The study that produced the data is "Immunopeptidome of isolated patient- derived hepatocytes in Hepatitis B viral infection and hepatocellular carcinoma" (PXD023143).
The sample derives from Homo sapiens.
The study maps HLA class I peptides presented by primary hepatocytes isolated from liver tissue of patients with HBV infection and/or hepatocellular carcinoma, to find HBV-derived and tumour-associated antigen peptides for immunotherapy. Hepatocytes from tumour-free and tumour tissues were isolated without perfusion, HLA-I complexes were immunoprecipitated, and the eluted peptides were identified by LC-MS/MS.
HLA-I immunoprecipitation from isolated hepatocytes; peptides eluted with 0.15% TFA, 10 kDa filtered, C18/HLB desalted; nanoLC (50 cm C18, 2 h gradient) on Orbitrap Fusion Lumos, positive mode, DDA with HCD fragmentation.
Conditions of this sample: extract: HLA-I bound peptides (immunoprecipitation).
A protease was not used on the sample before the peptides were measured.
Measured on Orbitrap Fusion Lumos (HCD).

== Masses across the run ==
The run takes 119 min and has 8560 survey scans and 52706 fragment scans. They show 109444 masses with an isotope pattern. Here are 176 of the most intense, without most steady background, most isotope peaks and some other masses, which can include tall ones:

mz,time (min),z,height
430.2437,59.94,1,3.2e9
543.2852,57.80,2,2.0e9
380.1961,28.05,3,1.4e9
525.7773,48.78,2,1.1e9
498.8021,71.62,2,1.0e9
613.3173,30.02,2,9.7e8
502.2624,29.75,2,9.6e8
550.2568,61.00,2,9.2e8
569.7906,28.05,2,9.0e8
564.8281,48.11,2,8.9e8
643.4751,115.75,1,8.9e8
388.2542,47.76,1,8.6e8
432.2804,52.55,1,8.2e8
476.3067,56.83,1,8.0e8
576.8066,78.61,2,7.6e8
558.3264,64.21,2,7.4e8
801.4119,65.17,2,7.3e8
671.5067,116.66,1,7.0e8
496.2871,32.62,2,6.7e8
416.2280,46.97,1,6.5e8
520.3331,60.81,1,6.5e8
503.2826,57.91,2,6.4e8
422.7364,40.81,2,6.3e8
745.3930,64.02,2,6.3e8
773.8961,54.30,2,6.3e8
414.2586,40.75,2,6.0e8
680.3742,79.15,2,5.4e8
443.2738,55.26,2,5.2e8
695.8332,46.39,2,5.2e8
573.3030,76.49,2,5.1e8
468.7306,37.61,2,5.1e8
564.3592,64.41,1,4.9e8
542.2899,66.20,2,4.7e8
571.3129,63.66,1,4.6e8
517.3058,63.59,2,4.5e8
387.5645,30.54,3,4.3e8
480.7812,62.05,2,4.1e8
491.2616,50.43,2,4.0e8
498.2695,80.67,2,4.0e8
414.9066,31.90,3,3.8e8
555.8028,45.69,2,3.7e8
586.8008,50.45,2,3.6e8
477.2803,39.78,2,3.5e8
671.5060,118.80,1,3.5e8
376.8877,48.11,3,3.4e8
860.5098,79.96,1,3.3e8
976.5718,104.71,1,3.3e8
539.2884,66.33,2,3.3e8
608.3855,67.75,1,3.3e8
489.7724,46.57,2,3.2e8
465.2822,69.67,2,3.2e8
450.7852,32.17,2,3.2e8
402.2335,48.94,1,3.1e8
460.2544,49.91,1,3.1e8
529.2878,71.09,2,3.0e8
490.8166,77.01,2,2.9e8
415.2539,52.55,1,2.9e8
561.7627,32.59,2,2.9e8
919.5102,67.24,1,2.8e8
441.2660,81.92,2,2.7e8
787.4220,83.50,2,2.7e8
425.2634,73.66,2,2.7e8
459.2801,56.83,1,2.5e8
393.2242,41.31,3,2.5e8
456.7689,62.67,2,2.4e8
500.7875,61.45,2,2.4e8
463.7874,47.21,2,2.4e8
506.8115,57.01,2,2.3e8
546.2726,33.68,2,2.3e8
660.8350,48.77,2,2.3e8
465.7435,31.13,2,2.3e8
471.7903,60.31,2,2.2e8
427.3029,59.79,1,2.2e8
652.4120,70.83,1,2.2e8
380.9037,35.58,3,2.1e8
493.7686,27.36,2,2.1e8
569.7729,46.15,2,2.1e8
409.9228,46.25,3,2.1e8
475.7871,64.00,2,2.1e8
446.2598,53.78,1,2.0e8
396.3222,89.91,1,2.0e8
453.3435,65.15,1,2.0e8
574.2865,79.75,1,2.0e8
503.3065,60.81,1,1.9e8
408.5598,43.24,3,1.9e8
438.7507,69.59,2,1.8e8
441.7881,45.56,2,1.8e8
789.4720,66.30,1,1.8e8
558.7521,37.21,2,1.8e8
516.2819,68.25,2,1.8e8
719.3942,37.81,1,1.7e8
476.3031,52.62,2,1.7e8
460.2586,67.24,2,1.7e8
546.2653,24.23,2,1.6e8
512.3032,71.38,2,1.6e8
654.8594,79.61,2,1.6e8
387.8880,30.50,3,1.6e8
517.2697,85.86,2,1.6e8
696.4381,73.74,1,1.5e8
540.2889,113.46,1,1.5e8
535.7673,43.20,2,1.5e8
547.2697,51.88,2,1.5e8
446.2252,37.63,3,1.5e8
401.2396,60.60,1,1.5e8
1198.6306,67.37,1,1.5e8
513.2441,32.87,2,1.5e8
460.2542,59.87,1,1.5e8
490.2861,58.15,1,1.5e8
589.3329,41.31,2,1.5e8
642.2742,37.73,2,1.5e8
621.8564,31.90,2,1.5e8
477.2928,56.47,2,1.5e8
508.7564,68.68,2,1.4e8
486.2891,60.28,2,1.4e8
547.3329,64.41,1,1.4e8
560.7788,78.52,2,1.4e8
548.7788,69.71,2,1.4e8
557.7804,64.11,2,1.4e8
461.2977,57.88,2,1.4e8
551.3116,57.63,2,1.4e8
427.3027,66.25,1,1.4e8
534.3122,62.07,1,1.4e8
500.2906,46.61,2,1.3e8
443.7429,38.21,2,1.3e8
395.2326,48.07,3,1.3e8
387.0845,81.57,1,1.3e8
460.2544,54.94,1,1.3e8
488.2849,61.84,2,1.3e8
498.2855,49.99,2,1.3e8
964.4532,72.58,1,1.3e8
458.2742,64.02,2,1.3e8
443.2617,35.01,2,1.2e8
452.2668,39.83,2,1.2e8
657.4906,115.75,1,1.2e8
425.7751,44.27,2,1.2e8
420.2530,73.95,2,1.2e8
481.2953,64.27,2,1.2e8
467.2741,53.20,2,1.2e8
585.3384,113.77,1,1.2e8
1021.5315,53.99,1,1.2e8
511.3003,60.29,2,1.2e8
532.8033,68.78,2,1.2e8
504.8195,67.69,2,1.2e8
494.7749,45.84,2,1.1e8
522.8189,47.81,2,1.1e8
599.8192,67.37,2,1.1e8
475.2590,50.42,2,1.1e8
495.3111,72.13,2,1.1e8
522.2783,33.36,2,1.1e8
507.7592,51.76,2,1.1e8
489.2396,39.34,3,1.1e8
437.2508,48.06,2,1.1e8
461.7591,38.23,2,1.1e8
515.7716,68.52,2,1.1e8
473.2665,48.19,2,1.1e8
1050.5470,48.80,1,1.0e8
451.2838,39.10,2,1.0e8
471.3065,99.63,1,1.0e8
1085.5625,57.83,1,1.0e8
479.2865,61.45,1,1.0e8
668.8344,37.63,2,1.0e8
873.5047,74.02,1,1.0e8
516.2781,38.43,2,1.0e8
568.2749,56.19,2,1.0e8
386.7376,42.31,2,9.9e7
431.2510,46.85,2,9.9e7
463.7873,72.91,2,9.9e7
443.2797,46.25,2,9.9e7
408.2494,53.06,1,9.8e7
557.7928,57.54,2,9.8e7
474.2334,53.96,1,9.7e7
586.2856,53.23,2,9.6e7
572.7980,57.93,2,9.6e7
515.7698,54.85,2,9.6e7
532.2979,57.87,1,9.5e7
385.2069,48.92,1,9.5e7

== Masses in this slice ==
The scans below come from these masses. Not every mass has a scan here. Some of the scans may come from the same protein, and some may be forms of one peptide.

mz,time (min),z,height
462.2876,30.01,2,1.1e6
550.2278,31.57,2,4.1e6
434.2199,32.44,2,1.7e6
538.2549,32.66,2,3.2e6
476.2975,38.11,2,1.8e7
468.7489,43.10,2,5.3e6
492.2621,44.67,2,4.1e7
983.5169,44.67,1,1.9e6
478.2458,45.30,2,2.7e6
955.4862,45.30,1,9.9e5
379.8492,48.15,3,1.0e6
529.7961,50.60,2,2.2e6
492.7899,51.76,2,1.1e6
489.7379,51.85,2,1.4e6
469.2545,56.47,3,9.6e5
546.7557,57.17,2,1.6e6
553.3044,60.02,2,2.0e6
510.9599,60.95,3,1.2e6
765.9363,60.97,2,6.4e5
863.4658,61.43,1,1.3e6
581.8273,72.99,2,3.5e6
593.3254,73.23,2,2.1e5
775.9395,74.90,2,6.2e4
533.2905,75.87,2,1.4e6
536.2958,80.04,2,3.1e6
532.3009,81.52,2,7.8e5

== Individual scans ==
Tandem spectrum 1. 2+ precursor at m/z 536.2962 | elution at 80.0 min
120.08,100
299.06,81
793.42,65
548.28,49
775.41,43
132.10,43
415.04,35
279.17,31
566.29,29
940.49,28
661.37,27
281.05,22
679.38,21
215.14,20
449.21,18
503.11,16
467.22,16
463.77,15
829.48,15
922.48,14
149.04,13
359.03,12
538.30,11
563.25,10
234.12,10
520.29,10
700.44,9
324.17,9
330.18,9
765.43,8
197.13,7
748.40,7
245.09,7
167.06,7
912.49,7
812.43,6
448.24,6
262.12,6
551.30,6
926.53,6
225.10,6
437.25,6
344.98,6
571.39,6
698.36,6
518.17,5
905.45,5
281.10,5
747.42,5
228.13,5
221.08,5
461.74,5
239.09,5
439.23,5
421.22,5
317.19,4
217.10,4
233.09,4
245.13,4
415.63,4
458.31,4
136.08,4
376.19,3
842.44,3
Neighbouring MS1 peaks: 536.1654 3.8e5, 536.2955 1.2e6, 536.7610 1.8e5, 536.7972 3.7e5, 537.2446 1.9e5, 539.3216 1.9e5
Peptide: EISHVLNFL 95%
What each peak is: 132.10 -> y(1); 279.17 -> y(2); 467.22 -> b(4); 566.29 -> b(5); 679.38 -> b(6); 793.42 -> b(7); 940.49 -> b(8); 376.19 -> y(3)-NH3; 812.43 -> y(7)-NH3; 449.21 -> b(4)-H2O; 548.28 -> b(5)-H2O; 661.37 -> b(6)-H2O; 775.41 -> b(7)-H2O; 922.48 -> b(8)-H2O; 461.74 -> b(8)-H2O(2+); 215.14 -> a(2); 439.23 -> a(4); 538.30 -> a(5); 765.43 -> a(7); 912.49 -> a(8); 225.10 -> internal SH; 228.13 -> internal LN; 234.12 -> internal NF-CO; 262.12 -> internal NF; 324.17 -> internal SHV; 437.25 -> internal ISHV; 120.08 -> imm F

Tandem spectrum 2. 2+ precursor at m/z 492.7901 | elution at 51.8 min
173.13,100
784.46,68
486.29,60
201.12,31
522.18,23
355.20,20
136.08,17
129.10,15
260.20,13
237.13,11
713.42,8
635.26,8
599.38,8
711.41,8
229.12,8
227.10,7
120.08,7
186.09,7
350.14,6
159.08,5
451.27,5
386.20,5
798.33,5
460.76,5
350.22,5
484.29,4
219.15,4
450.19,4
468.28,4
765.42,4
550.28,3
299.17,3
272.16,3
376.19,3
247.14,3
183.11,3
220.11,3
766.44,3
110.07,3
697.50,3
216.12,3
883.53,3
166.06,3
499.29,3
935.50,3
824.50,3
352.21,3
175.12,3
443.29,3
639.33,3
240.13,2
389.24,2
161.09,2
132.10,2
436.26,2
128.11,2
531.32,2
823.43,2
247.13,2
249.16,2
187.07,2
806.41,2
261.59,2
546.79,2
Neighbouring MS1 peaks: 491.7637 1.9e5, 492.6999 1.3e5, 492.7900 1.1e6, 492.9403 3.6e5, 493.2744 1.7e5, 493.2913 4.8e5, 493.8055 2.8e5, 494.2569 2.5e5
Peptide: TVANIPEKI 99%
What each peak is: 132.10 -> y(1); 260.20 -> y(2); 389.24 -> y(3); 486.29 -> y(4); 599.38 -> y(5); 713.42 -> y(6); 784.46 -> y(7); 883.53 -> y(8); 201.12 -> b(2); 272.16 -> b(3); 386.20 -> b(4); 499.29 -> b(5); 468.28 -> y(4)-H2O; 766.44 -> y(7)-H2O; 183.11 -> b(2)-H2O; 173.13 -> a(2); 186.09 -> internal AN; 227.10 -> internal PE; 299.17 -> internal ANI; 355.20 -> internal PEK

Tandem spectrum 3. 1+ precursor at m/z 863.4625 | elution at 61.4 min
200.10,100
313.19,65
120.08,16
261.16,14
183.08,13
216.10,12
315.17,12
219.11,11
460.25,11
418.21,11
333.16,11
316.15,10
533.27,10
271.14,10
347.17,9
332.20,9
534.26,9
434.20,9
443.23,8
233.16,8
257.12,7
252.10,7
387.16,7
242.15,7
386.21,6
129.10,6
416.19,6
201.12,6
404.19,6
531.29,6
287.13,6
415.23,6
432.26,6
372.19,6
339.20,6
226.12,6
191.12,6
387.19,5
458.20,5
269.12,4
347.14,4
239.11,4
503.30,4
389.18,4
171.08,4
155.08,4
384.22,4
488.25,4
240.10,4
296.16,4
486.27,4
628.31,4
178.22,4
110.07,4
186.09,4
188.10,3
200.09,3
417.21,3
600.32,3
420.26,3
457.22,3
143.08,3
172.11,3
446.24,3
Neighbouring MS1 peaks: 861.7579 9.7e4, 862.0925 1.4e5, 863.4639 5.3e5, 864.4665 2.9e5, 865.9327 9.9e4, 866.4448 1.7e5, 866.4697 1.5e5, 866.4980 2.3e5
Peptide: AQIFANTV 95%
What each peak is: 200.10 -> b(2); 313.19 -> b(3); 460.25 -> b(4); 531.29 -> b(5); 201.12 -> y(2)-H2O; 315.17 -> y(3)-H2O; 386.21 -> y(4)-H2O; 387.19 -> y(4)-NH3; 533.27 -> y(5)-H2O; 534.26 -> y(5)-NH3; 443.23 -> b(4)-NH3; 628.31 -> b(6)-NH3; 172.11 -> a(2); 432.26 -> a(4); 503.30 -> a(5); 186.09 -> internal AN; 188.10 -> internal NT-CO; 191.12 -> internal FA-CO; 216.10 -> internal NT; 219.11 -> internal FA; 233.16 -> internal IF-CO; 242.15 -> internal QI; 261.16 -> internal IF; 269.12 -> internal ANT-H2O; 287.13 -> internal ANT; 332.20 -> internal IFA; 333.16 -> internal FAN; 434.20 -> internal FANT; 446.24 -> internal IFAN; 120.08 -> imm F

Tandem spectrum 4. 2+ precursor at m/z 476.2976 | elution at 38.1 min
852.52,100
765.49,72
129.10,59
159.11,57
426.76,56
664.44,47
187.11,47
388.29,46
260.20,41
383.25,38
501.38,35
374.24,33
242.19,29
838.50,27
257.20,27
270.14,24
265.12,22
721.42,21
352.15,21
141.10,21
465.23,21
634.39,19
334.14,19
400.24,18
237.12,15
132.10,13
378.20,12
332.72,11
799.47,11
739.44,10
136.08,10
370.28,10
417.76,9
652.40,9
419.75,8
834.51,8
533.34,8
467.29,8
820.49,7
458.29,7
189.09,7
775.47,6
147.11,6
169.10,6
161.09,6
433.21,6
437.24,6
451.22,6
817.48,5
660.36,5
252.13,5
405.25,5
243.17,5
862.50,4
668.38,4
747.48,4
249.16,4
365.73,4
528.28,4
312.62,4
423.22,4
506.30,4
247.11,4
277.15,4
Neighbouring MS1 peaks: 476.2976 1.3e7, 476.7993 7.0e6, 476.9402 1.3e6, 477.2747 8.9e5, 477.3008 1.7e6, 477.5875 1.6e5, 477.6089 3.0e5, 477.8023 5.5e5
Peptide: VSTYIKKI 99%
What each peak is: 132.10 -> y(1); 260.20 -> y(2); 388.29 -> y(3); 501.38 -> y(4); 664.44 -> y(5); 332.72 -> y(5)(2+); 765.49 -> y(6); 383.25 -> y(6)(2+); 852.52 -> y(7); 426.76 -> y(7)(2+); 187.11 -> b(2); 451.22 -> b(4); 820.49 -> b(7); 242.19 -> y(2)-H2O; 243.17 -> y(2)-NH3; 370.28 -> y(3)-H2O; 747.48 -> y(6)-H2O; 374.24 -> y(6)-H2O(2+); 834.51 -> y(7)-H2O; 417.76 -> y(7)-H2O(2+); 169.10 -> b(2)-H2O; 270.14 -> b(3)-H2O; 433.21 -> b(4)-H2O; 159.11 -> a(2); 423.22 -> a(4); 467.29 -> parent-H2O(2+); 161.09 -> internal ST-CO; 189.09 -> internal ST; 237.12 -> internal TY-CO; 247.11 -> internal TY-H2O; 249.16 -> internal YI-CO; 257.20 -> internal KK; 265.12 -> internal TY; 277.15 -> internal YI; 334.14 -> internal STY-H2O; 352.15 -> internal STY; 378.20 -> internal TYI; 405.25 -> internal YIK; 465.23 -> internal STYI; 506.30 -> internal TYIK; 533.34 -> internal YIKK; 136.08 -> imm Y

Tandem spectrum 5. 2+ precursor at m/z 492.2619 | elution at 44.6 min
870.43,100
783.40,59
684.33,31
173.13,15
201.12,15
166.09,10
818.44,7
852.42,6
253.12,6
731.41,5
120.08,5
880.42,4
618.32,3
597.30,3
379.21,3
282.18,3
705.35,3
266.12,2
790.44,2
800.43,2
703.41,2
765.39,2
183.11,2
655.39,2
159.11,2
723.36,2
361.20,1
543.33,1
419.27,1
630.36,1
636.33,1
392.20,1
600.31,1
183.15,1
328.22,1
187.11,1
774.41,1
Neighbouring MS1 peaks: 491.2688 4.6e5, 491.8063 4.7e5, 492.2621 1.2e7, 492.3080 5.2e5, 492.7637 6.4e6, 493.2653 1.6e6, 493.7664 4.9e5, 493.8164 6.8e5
Peptide: ISVSRSTSF 99%
What each peak is: 166.09 -> y(1); 253.12 -> y(2); 597.30 -> y(5); 684.33 -> y(6); 783.40 -> y(7); 392.20 -> y(7)(2+); 870.43 -> y(8); 201.12 -> b(2); 543.33 -> b(5); 630.36 -> b(6); 731.41 -> b(7); 818.44 -> b(8); 765.39 -> y(7)-H2O; 852.42 -> y(8)-H2O; 183.11 -> b(2)-H2O; 282.18 -> b(3)-H2O; 800.43 -> b(8)-H2O; 173.13 -> a(2); 703.41 -> a(7); 790.44 -> a(8); 159.11 -> internal SV-CO; 187.11 -> internal SV; 120.08 -> imm F

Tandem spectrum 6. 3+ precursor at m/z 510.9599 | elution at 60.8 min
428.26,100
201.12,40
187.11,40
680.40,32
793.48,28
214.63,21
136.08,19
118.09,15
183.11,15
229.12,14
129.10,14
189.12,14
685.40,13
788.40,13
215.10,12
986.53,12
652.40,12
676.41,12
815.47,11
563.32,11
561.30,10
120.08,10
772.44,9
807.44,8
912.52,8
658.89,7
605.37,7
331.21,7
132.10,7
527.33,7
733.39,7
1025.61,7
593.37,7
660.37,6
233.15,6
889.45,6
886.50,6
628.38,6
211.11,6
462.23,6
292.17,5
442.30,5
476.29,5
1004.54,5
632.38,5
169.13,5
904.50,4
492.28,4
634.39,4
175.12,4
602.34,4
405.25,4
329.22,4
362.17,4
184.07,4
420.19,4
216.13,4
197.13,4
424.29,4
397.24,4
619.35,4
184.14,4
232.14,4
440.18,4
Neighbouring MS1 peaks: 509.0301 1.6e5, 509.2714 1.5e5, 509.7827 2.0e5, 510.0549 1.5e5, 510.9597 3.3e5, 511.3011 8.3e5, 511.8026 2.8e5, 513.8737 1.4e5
Peptide: DVYKIGGIGTVPVGR 99%
What each peak is: 175.12 -> y(1); 232.14 -> y(2); 331.21 -> y(3); 428.26 -> y(4); 214.63 -> y(4)(2+); 527.33 -> y(5); 628.38 -> y(6); 685.40 -> y(7); 912.52 -> y(10); 1025.61 -> y(11); 658.89 -> y(13)(2+); 215.10 -> b(2); 619.35 -> b(5); 733.39 -> b(7); 1004.54 -> b(10); 986.53 -> b(10)-H2O; 187.11 -> a(2); 169.13 -> internal VP-CO; 183.11 -> internal TV-H2O; 197.13 -> internal VP; 201.12 -> internal TV; 292.17 -> internal YK; 397.24 -> internal TVPV; 405.25 -> internal YKI; 136.08 -> imm Y

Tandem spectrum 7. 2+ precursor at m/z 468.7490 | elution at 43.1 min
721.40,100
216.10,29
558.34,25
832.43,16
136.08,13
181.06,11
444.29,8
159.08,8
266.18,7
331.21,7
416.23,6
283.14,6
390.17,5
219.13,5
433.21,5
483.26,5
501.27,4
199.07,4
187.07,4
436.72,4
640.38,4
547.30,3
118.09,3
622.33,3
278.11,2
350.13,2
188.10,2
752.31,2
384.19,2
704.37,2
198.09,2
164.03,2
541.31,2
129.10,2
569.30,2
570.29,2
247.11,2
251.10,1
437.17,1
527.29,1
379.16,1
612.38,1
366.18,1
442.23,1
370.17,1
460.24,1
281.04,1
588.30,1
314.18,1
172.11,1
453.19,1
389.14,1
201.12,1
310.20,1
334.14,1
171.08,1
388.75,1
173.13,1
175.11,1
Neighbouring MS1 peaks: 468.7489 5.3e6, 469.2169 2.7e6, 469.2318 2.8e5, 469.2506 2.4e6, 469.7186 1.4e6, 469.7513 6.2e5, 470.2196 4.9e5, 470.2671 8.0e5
Peptide: SQYNIRGV 99%
What each peak is: 118.09 -> y(1); 175.11 -> y(2); 331.21 -> y(3); 444.29 -> y(4); 558.34 -> y(5); 721.40 -> y(6); 216.10 -> b(2); 379.16 -> b(3); 314.18 -> y(3)-NH3; 541.31 -> y(5)-NH3; 704.37 -> y(6)-NH3; 832.43 -> y(7)-NH3; 198.09 -> b(2)-H2O; 199.07 -> b(2)-NH3; 188.10 -> a(2); 460.24 -> parent-NH3(2+); 278.11 -> internal YN; 547.30 -> internal YNIR; 136.08 -> imm Y

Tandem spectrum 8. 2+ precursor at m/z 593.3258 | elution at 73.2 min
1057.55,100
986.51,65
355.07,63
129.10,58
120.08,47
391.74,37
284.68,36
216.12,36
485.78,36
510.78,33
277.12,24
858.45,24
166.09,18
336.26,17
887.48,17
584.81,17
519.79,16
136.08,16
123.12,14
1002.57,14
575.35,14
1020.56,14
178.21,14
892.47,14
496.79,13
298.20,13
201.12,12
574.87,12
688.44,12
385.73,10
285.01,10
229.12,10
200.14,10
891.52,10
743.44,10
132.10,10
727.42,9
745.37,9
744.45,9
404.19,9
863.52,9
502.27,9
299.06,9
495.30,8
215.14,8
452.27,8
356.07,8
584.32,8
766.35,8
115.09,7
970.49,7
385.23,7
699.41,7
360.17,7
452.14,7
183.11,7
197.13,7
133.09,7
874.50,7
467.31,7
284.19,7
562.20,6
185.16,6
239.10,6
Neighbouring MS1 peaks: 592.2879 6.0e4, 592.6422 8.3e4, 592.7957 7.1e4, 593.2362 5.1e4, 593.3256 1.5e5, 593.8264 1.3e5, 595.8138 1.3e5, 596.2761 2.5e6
Peptide: KAQLRFFEF 99%
What each peak is: 166.09 -> y(1); 745.37 -> y(5); 858.45 -> y(6); 986.51 -> y(7); 1057.55 -> y(8); 200.14 -> b(2); 744.45 -> b(6); 891.52 -> b(7); 1020.56 -> b(8); 510.78 -> b(8)(2+); 277.12 -> y(2)-H2O; 183.11 -> b(2)-NH3; 727.42 -> b(6)-NH3; 874.50 -> b(7)-NH3; 502.27 -> b(8)-NH3(2+); 863.52 -> a(7); 584.32 -> parent-H2O(2+); 584.81 -> parent-NH3(2+); 120.08 -> imm F

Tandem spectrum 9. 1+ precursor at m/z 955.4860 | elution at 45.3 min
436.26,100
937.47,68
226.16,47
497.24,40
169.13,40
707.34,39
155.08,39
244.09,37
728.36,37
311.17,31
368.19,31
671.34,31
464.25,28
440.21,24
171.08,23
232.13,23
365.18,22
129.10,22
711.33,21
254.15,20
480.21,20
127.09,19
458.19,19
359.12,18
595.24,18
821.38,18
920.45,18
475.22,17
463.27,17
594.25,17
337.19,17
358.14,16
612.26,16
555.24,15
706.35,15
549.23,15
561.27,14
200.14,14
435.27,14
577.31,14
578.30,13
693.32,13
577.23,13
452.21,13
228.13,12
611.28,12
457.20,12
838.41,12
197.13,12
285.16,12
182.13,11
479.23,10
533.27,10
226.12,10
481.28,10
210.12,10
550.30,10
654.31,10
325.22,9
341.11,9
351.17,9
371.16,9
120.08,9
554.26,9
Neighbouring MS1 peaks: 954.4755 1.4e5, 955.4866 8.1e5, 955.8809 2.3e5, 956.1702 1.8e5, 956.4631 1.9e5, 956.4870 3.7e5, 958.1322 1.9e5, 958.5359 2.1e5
Peptide: QVGPVNENV 99%
What each peak is: 232.13 -> y(2); 475.22 -> y(4); 671.34 -> y(6); 728.36 -> y(7); 228.13 -> b(2); 285.16 -> b(3); 481.28 -> b(5); 838.41 -> b(8); 457.20 -> y(4)-H2O; 458.19 -> y(4)-NH3; 654.31 -> y(6)-NH3; 711.33 -> y(7)-NH3; 365.18 -> b(4)-NH3; 463.27 -> b(5)-H2O; 464.25 -> b(5)-NH3; 577.31 -> b(6)-H2O; 578.30 -> b(6)-NH3; 706.35 -> b(7)-H2O; 707.34 -> b(7)-NH3; 821.38 -> b(8)-NH3; 200.14 -> a(2); 937.47 -> parent-H2O; 254.15 -> internal VGP; 311.17 -> internal PVN; 358.14 -> internal NEN; 368.19 -> internal GPVN; 440.21 -> internal PVNE; 554.26 -> internal PVNEN

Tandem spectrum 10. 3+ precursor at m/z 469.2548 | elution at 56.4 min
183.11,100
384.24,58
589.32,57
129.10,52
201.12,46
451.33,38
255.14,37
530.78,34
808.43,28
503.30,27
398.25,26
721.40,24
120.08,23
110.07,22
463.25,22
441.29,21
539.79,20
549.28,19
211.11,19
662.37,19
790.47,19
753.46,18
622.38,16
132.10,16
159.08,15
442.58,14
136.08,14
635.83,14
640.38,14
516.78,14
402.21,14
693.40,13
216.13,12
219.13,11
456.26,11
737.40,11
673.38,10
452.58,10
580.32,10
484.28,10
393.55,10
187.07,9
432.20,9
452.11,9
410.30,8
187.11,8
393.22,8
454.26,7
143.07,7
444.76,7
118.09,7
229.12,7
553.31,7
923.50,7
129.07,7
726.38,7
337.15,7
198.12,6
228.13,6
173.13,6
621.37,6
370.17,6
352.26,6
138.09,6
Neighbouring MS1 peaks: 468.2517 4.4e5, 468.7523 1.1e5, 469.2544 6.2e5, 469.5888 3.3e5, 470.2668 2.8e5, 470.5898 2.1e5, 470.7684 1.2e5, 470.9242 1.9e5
Peptide: EVGDSKKLFFHV 99%
What each peak is: 118.09 -> y(1); 255.14 -> y(2); 402.21 -> y(3); 549.28 -> y(4); 662.37 -> y(5); 790.47 -> y(6); 503.30 -> y(8)(2+); 589.32 -> y(10)(2+); 393.22 -> y(10)(3+); 229.12 -> b(2); 580.32 -> y(10)-H2O(2+); 211.11 -> b(2)-H2O; 726.38 -> b(7)-H2O; 635.83 -> b(11)-H2O(2+); 201.12 -> a(2); 463.25 -> parent-H2O(3+); 432.20 -> internal FFH; 110.07 -> imm H; 120.08 -> imm F; 393.55 -> y(10)(3+) iso1

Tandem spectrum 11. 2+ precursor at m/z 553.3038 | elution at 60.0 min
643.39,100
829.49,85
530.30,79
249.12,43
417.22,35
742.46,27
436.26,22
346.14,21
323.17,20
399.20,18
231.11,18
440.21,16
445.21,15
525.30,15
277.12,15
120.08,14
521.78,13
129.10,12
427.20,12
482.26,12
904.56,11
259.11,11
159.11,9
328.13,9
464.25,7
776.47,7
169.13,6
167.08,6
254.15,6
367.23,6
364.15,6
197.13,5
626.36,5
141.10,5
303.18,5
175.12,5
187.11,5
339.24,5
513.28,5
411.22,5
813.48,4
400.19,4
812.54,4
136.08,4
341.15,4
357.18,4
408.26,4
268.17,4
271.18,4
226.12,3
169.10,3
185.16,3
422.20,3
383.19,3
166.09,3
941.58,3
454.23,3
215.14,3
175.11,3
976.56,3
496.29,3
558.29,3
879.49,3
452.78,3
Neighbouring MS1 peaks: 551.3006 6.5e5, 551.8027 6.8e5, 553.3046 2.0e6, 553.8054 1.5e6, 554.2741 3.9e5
Peptide: EFSVILNQR 99%
What each peak is: 175.12 -> y(1); 303.18 -> y(2); 417.22 -> y(3); 530.30 -> y(4); 643.39 -> y(5); 742.46 -> y(6); 829.49 -> y(7); 976.56 -> y(8); 277.12 -> b(2); 364.15 -> b(3); 400.19 -> y(3)-NH3; 513.28 -> y(4)-NH3; 626.36 -> y(5)-NH3; 259.11 -> b(2)-H2O; 346.14 -> b(3)-H2O; 445.21 -> b(4)-H2O; 558.29 -> b(5)-H2O; 249.12 -> a(2); 159.11 -> internal SV-CO; 169.10 -> internal SV-H2O; 187.11 -> internal SV; 120.08 -> imm F

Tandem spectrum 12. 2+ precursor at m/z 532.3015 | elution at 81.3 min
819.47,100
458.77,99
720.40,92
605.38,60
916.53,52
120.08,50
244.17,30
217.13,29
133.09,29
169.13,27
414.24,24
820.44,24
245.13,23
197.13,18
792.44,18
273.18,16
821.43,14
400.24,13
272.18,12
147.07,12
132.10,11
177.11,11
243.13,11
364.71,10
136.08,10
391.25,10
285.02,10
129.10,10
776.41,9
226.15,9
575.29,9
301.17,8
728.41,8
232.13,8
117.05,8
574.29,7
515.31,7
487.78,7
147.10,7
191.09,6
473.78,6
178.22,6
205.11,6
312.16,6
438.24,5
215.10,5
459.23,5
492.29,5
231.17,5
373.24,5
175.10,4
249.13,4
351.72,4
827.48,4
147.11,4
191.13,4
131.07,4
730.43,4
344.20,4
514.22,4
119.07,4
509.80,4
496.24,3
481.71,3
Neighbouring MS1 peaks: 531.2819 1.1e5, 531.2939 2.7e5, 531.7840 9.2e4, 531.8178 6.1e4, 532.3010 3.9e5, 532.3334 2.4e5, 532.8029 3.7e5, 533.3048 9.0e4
Peptide: FPVDLRFVA 99%
What each peak is: 492.29 -> y(4); 605.38 -> y(5); 720.40 -> y(6); 819.47 -> y(7); 916.53 -> y(8); 458.77 -> y(8)(2+); 245.13 -> b(2); 344.20 -> b(3); 459.23 -> b(4); 728.41 -> b(6); 364.71 -> b(6)(2+); 438.24 -> b(7)(2+); 487.78 -> b(8)(2+); 217.13 -> a(2); 169.13 -> internal PV-CO; 197.13 -> internal PV; 215.10 -> internal VD; 312.16 -> internal PVD; 120.08 -> imm F

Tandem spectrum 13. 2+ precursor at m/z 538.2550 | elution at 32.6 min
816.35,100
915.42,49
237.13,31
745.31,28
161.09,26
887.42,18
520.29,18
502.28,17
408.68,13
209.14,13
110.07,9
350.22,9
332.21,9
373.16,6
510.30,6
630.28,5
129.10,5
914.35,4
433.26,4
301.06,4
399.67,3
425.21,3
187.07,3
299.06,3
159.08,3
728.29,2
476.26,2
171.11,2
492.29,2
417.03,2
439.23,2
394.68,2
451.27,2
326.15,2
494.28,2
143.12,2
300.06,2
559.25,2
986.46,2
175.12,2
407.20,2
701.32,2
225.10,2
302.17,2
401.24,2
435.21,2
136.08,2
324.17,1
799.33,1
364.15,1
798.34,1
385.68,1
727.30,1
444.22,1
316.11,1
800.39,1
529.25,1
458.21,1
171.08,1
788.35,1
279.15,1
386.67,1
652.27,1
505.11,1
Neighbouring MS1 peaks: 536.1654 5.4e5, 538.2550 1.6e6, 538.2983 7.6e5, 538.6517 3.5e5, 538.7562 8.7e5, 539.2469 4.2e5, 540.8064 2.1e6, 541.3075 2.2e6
Peptide: DARDTADAVAA 99%
What each peak is: 161.09 -> y(2); 187.07 -> b(2); 559.25 -> b(5); 630.28 -> b(6); 745.31 -> b(7); 373.16 -> b(7)(2+); 816.35 -> b(8); 408.68 -> b(8)(2+); 915.42 -> b(9); 458.21 -> b(9)(2+); 986.46 -> b(10); 326.15 -> b(3)-NH3; 727.30 -> b(7)-H2O; 728.29 -> b(7)-NH3; 364.15 -> b(7)-H2O(2+); 798.34 -> b(8)-H2O; 399.67 -> b(8)-H2O(2+); 159.08 -> a(2); 788.35 -> a(8); 887.42 -> a(9); 529.25 -> parent-H2O(2+); 143.12 -> internal AV-CO; 171.11 -> internal AV; 444.22 -> internal ARDT

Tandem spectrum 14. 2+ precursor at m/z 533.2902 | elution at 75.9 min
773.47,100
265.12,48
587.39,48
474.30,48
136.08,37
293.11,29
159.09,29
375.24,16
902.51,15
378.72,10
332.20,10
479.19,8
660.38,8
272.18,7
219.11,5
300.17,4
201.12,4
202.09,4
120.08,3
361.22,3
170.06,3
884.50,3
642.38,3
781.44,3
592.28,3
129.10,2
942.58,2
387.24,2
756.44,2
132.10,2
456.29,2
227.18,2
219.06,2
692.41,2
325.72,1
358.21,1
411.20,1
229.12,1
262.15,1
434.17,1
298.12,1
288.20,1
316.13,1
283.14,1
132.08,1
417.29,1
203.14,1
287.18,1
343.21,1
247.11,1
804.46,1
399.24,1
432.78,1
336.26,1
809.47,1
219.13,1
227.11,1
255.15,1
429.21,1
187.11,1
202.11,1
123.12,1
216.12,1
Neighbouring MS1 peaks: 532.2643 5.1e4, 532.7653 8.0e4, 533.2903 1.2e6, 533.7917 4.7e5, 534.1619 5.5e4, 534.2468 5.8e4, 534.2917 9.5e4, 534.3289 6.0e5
Peptide: YEWLVSRI 99%
What each peak is: 132.10 -> y(1); 288.20 -> y(2); 375.24 -> y(3); 474.30 -> y(4); 587.39 -> y(5); 773.47 -> y(6); 387.24 -> y(6)(2+); 902.51 -> y(7); 293.11 -> b(2); 479.19 -> b(3); 592.28 -> b(4); 358.21 -> y(3)-NH3; 456.29 -> y(4)-H2O; 756.44 -> y(6)-NH3; 378.72 -> y(6)-NH3(2+); 884.50 -> y(7)-H2O; 265.12 -> a(2); 187.11 -> internal VS; 272.18 -> internal WL-CO; 298.12 -> internal EW-H2O; 300.17 -> internal WL; 316.13 -> internal EW; 343.21 -> internal VSR; 399.24 -> internal WLV; 411.20 -> internal EWL-H2O; 429.21 -> internal EWL; 136.08 -> imm Y; 159.09 -> imm W

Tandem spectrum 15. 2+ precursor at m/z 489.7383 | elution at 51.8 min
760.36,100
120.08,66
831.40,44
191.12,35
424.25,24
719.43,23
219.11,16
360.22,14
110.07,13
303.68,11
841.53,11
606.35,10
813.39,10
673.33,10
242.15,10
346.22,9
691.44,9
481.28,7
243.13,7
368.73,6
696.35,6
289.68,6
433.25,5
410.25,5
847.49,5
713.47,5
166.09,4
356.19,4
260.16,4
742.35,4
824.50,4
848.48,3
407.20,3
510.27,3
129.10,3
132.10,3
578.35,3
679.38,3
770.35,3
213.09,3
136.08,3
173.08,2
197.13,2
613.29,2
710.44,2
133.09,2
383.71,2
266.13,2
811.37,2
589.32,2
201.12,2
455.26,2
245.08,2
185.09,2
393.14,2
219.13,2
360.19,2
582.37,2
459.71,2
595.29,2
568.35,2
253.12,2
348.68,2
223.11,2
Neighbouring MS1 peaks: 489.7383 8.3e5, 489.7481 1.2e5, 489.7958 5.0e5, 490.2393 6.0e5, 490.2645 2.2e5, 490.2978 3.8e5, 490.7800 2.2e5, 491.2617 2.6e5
Peptide: FASYRTSF 99%
What each peak is: 166.09 -> y(1); 253.12 -> y(2); 510.27 -> y(4); 673.33 -> y(5); 760.36 -> y(6); 831.40 -> y(7); 219.11 -> b(2); 813.39 -> b(7); 407.20 -> b(7)(2+); 742.35 -> y(6)-H2O; 191.12 -> a(2); 120.08 -> imm F; 136.08 -> imm Y
Probable second peptide in the scan: HQRALIQL, charge 2, m/z 489.80; its peaks: 132.10 -> y(1); 260.16 -> y(2); 266.13 -> b(2); 606.35 -> b(5); 713.47 -> y(6); 719.43 -> b(6); 841.53 -> y(7); 847.49 -> b(7)

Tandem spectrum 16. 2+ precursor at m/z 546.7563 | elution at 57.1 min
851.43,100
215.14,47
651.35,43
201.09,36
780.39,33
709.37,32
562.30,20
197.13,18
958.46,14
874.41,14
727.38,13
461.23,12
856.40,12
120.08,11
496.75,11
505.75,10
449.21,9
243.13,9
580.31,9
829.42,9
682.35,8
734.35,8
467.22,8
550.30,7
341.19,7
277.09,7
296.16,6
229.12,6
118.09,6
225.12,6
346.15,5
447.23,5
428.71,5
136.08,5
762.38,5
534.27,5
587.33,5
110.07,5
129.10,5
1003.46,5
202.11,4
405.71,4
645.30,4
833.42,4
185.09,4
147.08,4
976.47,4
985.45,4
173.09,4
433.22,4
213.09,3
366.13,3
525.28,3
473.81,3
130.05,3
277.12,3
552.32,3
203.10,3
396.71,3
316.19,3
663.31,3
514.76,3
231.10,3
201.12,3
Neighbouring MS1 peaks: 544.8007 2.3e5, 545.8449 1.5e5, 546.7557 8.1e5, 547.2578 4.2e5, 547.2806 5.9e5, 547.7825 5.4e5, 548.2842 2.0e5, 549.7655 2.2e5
Peptide: ETVHLFM[Oxidation]EA 99%
What each peak is: 366.13 -> y(3); 231.10 -> b(2); 467.22 -> b(4); 580.31 -> b(5); 727.38 -> b(6); 874.41 -> b(7); 1003.46 -> b(8); 201.09 -> y(2)-H2O; 213.09 -> b(2)-H2O; 449.21 -> b(4)-H2O; 562.30 -> b(5)-H2O; 709.37 -> b(6)-H2O; 856.40 -> b(7)-H2O; 428.71 -> b(7)-H2O(2+); 985.45 -> b(8)-H2O; 203.10 -> a(2); 552.32 -> a(5); 514.76 -> parent-CH4SO(2+); 110.07 -> imm H; 120.08 -> imm F

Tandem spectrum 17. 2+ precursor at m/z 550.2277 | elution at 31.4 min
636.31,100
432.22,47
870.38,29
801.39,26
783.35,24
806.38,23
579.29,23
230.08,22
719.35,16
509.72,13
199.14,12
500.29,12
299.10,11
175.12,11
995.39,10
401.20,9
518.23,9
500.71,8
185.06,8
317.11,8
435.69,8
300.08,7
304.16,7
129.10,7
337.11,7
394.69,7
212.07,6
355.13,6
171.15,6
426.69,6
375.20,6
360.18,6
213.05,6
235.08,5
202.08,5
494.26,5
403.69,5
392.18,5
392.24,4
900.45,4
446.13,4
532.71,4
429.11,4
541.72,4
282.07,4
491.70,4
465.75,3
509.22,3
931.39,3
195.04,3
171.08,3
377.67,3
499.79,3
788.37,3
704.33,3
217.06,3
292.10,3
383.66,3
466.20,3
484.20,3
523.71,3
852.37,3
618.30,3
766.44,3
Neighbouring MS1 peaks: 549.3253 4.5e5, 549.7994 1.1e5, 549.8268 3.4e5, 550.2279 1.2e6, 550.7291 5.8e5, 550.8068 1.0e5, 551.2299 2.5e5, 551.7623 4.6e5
Peptide: DNSM[Oxidation]GFGAER 99%
What each peak is: 175.12 -> y(1); 304.16 -> y(2); 375.20 -> y(3); 432.22 -> y(4); 579.29 -> y(5); 636.31 -> y(6); 783.35 -> y(7); 392.18 -> y(7)(2+); 870.38 -> y(8); 435.69 -> y(8)(2+); 230.08 -> b(2); 317.11 -> b(3); 618.30 -> y(6)-H2O; 719.35 -> y(7)-CH4SO; 360.18 -> y(7)-CH4SO(2+); 383.66 -> y(7)-NH3(2+); 806.38 -> y(8)-CH4SO; 852.37 -> y(8)-H2O; 403.69 -> y(8)-CH4SO(2+); 426.69 -> y(8)-H2O(2+); 484.20 -> y(9)-NH3(2+); 212.07 -> b(2)-H2O; 213.05 -> b(2)-NH3; 299.10 -> b(3)-H2O; 300.08 -> b(3)-NH3; 446.13 -> b(4)-H2O; 202.08 -> a(2); 518.23 -> parent-CH4SO(2+); 541.72 -> parent-NH3(2+); 217.06 -> internal SM[Oxidation]-H2O; 235.08 -> internal SM[Oxidation]; 292.10 -> internal SM[Oxidation]G

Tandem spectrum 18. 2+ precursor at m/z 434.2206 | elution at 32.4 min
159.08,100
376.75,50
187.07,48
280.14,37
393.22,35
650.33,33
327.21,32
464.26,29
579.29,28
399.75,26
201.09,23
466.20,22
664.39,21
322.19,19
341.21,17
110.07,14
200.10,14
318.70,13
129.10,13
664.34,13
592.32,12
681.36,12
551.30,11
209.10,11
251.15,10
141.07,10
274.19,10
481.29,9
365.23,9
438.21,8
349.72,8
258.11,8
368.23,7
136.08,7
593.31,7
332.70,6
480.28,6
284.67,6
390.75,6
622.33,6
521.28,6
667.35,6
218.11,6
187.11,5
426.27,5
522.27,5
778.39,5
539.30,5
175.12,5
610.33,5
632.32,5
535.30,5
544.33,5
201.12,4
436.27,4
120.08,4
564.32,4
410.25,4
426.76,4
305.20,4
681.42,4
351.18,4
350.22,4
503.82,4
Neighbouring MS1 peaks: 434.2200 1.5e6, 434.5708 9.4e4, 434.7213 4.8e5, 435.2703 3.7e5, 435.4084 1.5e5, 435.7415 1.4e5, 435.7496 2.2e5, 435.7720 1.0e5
Peptide: DAAAHLAQA 99%
What each peak is: 218.11 -> y(2); 539.30 -> y(5); 610.33 -> y(6); 681.36 -> y(7); 187.07 -> b(2); 258.11 -> b(3); 466.20 -> b(5); 579.29 -> b(6); 650.33 -> b(7); 778.39 -> b(8); 200.10 -> y(2)-H2O; 201.09 -> y(2)-NH3; 522.27 -> y(5)-NH3; 593.31 -> y(6)-NH3; 664.34 -> y(7)-NH3; 632.32 -> b(7)-H2O; 159.08 -> a(2); 438.21 -> a(5); 622.33 -> a(7); 280.14 -> internal AAH; 322.19 -> internal AHL; 351.18 -> internal AAAH; 393.22 -> internal AAHL; 110.07 -> imm H

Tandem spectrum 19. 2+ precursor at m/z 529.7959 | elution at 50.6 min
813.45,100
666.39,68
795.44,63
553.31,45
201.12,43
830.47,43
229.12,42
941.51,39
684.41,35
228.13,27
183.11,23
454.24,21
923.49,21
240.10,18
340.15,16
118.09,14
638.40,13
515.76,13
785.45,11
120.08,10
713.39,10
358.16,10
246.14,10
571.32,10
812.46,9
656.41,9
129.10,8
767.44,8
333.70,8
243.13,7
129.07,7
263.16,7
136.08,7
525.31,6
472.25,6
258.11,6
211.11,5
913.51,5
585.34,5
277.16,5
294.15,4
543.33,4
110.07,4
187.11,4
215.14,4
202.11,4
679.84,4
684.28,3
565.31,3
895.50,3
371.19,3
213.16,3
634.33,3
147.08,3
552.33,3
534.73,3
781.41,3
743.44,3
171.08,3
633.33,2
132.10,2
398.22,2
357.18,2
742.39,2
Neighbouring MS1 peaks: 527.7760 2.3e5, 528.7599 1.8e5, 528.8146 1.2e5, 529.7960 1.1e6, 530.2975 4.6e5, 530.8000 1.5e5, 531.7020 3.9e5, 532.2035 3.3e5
Peptide: EVSRVLEQV 99%
What each peak is: 118.09 -> y(1); 246.14 -> y(2); 743.44 -> y(6); 830.47 -> y(7); 229.12 -> b(2); 472.25 -> b(4); 571.32 -> b(5); 684.41 -> b(6); 813.45 -> b(7); 941.51 -> b(8); 228.13 -> y(2)-H2O; 357.18 -> y(3)-H2O; 358.16 -> y(3)-NH3; 812.46 -> y(7)-H2O; 211.11 -> b(2)-H2O; 454.24 -> b(4)-H2O; 553.31 -> b(5)-H2O; 277.16 -> b(5)-H2O(2+); 666.39 -> b(6)-H2O; 333.70 -> b(6)-H2O(2+); 795.44 -> b(7)-H2O; 398.22 -> b(7)-H2O(2+); 923.49 -> b(8)-H2O; 201.12 -> a(2); 543.33 -> a(5); 656.41 -> a(6); 785.45 -> a(7); 913.51 -> a(8); 187.11 -> internal VS; 213.16 -> internal VL; 215.14 -> internal LE-CO; 240.10 -> internal EQ-H2O; 243.13 -> internal LE; 258.11 -> internal EQ; 371.19 -> internal LEQ

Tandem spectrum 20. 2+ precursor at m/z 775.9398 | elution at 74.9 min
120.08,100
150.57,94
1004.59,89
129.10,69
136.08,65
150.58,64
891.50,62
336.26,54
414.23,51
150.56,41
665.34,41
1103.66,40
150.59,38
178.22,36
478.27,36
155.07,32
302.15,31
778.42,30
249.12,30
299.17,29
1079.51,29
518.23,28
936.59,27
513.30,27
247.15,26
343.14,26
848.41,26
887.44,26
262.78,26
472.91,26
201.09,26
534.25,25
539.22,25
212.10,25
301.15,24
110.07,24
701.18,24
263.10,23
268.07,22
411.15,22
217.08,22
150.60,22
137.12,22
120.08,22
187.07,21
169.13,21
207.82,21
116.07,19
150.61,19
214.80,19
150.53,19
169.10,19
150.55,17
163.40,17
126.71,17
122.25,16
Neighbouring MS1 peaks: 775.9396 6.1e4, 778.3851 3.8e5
Peptide: FTAQVIILNHPGQI 99%
What each peak is: 414.23 -> y(4); 665.34 -> y(6); 778.42 -> y(7); 891.50 -> y(8); 1004.59 -> y(9); 1103.66 -> y(10); 249.12 -> b(2); 299.17 -> y(3)-H2O; 302.15 -> b(3)-H2O; 301.15 -> internal TAQ; 478.27 -> internal ILNH; 110.07 -> imm H; 120.08 -> imm F

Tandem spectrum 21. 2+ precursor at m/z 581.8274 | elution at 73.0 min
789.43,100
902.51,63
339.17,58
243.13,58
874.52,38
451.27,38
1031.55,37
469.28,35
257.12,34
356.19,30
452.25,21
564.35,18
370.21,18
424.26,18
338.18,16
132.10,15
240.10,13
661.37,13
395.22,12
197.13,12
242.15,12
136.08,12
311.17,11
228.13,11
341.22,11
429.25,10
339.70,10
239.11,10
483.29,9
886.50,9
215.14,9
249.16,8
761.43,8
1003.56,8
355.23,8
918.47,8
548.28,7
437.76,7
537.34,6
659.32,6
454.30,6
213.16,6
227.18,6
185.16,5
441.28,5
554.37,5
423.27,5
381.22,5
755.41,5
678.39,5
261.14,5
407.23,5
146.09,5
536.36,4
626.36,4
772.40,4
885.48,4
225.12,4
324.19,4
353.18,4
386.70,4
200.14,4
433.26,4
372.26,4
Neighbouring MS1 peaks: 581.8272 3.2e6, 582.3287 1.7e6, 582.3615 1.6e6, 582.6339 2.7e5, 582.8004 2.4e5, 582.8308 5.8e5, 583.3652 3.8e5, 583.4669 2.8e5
Peptide: YIRDLQLEL 99%
What each peak is: 132.10 -> y(1); 261.14 -> y(2); 886.50 -> y(7); 433.26 -> b(3); 548.28 -> b(4); 661.37 -> b(5); 789.43 -> b(6); 395.22 -> b(6)(2+); 902.51 -> b(7); 1031.55 -> b(8); 243.13 -> y(2)-H2O; 772.40 -> b(6)-NH3; 386.70 -> b(6)-NH3(2+); 885.48 -> b(7)-NH3; 249.16 -> a(2); 761.43 -> a(6); 874.52 -> a(7); 1003.56 -> a(8); 355.23 -> internal LQL; 136.08 -> imm Y

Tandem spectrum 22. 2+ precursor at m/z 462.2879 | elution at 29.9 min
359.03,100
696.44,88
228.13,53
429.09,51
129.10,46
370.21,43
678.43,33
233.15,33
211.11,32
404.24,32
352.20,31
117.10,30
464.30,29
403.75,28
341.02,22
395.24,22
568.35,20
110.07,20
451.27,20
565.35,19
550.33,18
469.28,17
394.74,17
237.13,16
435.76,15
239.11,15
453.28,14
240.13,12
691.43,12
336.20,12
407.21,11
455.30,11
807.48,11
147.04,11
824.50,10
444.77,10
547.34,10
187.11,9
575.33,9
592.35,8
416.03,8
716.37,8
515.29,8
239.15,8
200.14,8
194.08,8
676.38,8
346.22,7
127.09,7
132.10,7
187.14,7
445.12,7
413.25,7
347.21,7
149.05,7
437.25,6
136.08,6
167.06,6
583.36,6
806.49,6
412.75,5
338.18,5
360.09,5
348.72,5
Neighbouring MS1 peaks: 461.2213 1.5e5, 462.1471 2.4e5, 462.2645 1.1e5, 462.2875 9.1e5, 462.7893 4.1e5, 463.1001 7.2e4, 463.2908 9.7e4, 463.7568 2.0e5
Peptide: VQKVVHTI 99%
What each peak is: 132.10 -> y(1); 233.15 -> y(2); 370.21 -> y(3); 469.28 -> y(4); 568.35 -> y(5); 696.44 -> y(6); 348.72 -> y(6)(2+); 824.50 -> y(7); 412.75 -> y(7)(2+); 228.13 -> b(2); 455.30 -> b(4); 691.43 -> b(6); 346.22 -> b(6)(2+); 352.20 -> y(3)-H2O; 451.27 -> y(4)-H2O; 550.33 -> y(5)-H2O; 678.43 -> y(6)-H2O; 806.49 -> y(7)-H2O; 807.48 -> y(7)-NH3; 403.75 -> y(7)-H2O(2+); 404.24 -> y(7)-NH3(2+); 211.11 -> b(2)-NH3; 200.14 -> a(2); 453.28 -> parent-H2O(2+); 237.13 -> internal VH; 239.11 -> internal HT; 336.20 -> internal VVH; 338.18 -> internal VHT; 437.25 -> internal VVHT; 464.30 -> internal KVVH; 110.07 -> imm H

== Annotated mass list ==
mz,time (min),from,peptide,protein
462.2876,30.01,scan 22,VQKVVHTI,VCPIP1
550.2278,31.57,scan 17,DNSM[Oxidation]GFGAER,CSDE1
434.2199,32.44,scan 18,DAAAHLAQA,ZNF638
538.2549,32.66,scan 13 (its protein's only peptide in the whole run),DARDTADAVAA,SPAG16 (rests on one peptide)
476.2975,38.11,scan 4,VSTYIKKI,EEF1A1 (or a close relative)
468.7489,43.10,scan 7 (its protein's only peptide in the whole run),SQYNIRGV,UBA3 (rests on one peptide)
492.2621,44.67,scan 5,ISVSRSTSF,KRT18 (or a close relative)
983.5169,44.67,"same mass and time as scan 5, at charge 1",ISVSRSTSF,KRT18 (or a close relative)
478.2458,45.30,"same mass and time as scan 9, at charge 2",QVGPVNENV,ZNF638
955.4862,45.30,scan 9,QVGPVNENV,ZNF638
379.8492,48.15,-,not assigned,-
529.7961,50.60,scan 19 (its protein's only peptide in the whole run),EVSRVLEQV,SPAG5 (rests on one peptide)
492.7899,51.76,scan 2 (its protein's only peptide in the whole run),TVANIPEKI,SPATC1L (rests on one peptide)
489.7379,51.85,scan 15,FASYRTSF,ARHGAP35
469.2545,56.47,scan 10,EVGDSKKLFFHV,CSDE1
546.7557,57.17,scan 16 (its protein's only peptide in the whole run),ETVHLFM[Oxidation]EA,MAP3K8 (rests on one peptide)
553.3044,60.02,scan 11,EFSVILNQR,CSDE1
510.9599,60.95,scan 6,DVYKIGGIGTVPVGR,EEF1A1 (or a close relative)
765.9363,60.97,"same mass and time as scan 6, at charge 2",DVYKIGGIGTVPVGR,EEF1A1 (or a close relative)
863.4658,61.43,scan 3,AQIFANTV,KRT18 (or a close relative)
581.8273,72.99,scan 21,YIRDLQLEL,ID1
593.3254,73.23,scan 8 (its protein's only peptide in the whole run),KAQLRFFEF,KIF16B (rests on one peptide)
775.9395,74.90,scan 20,FTAQVIILNHPGQI,EEF1A1 (or a close relative)
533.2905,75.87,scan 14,YEWLVSRI,ARHGAP35
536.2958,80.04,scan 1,EISHVLNFL,UTP15
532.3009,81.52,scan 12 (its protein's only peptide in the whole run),FPVDLRFVA,ASGR2 (rests on one peptide)

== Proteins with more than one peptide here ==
- Scans 3 and 5: 2 peptides of Keratin, type I cytoskeletal 18 (KRT18, P05783). These scans cover residues 46-54 and 138-145 of its 430 residues.
- Scans 4, 6 and 20: 3 peptides of Elongation factor 1-alpha 1 (EEF1A1, P68104). These scans cover residues 174-181, 252-266 and 340-353 of its 462 residues. Each could also come from a close relative.
- Scans 9 and 18: 2 peptides of Zinc finger protein 638 (ZNF638, Q14966). These scans cover residues 1609-1617 and 1826-1834 of its 1978 residues.
- Scans 10, 11 and 17: 3 peptides of Cold shock domain-containing protein E1 (CSDE1, O75534). These scans cover residues 691-702, 718-726 and 780-789 of its 798 residues.
- Scans 14 and 15: 2 peptides of Rho GTPase-activating protein 35 (ARHGAP35, Q9NRY4). These scans cover residues 277-284 and 1168-1175 of its 1499 residues.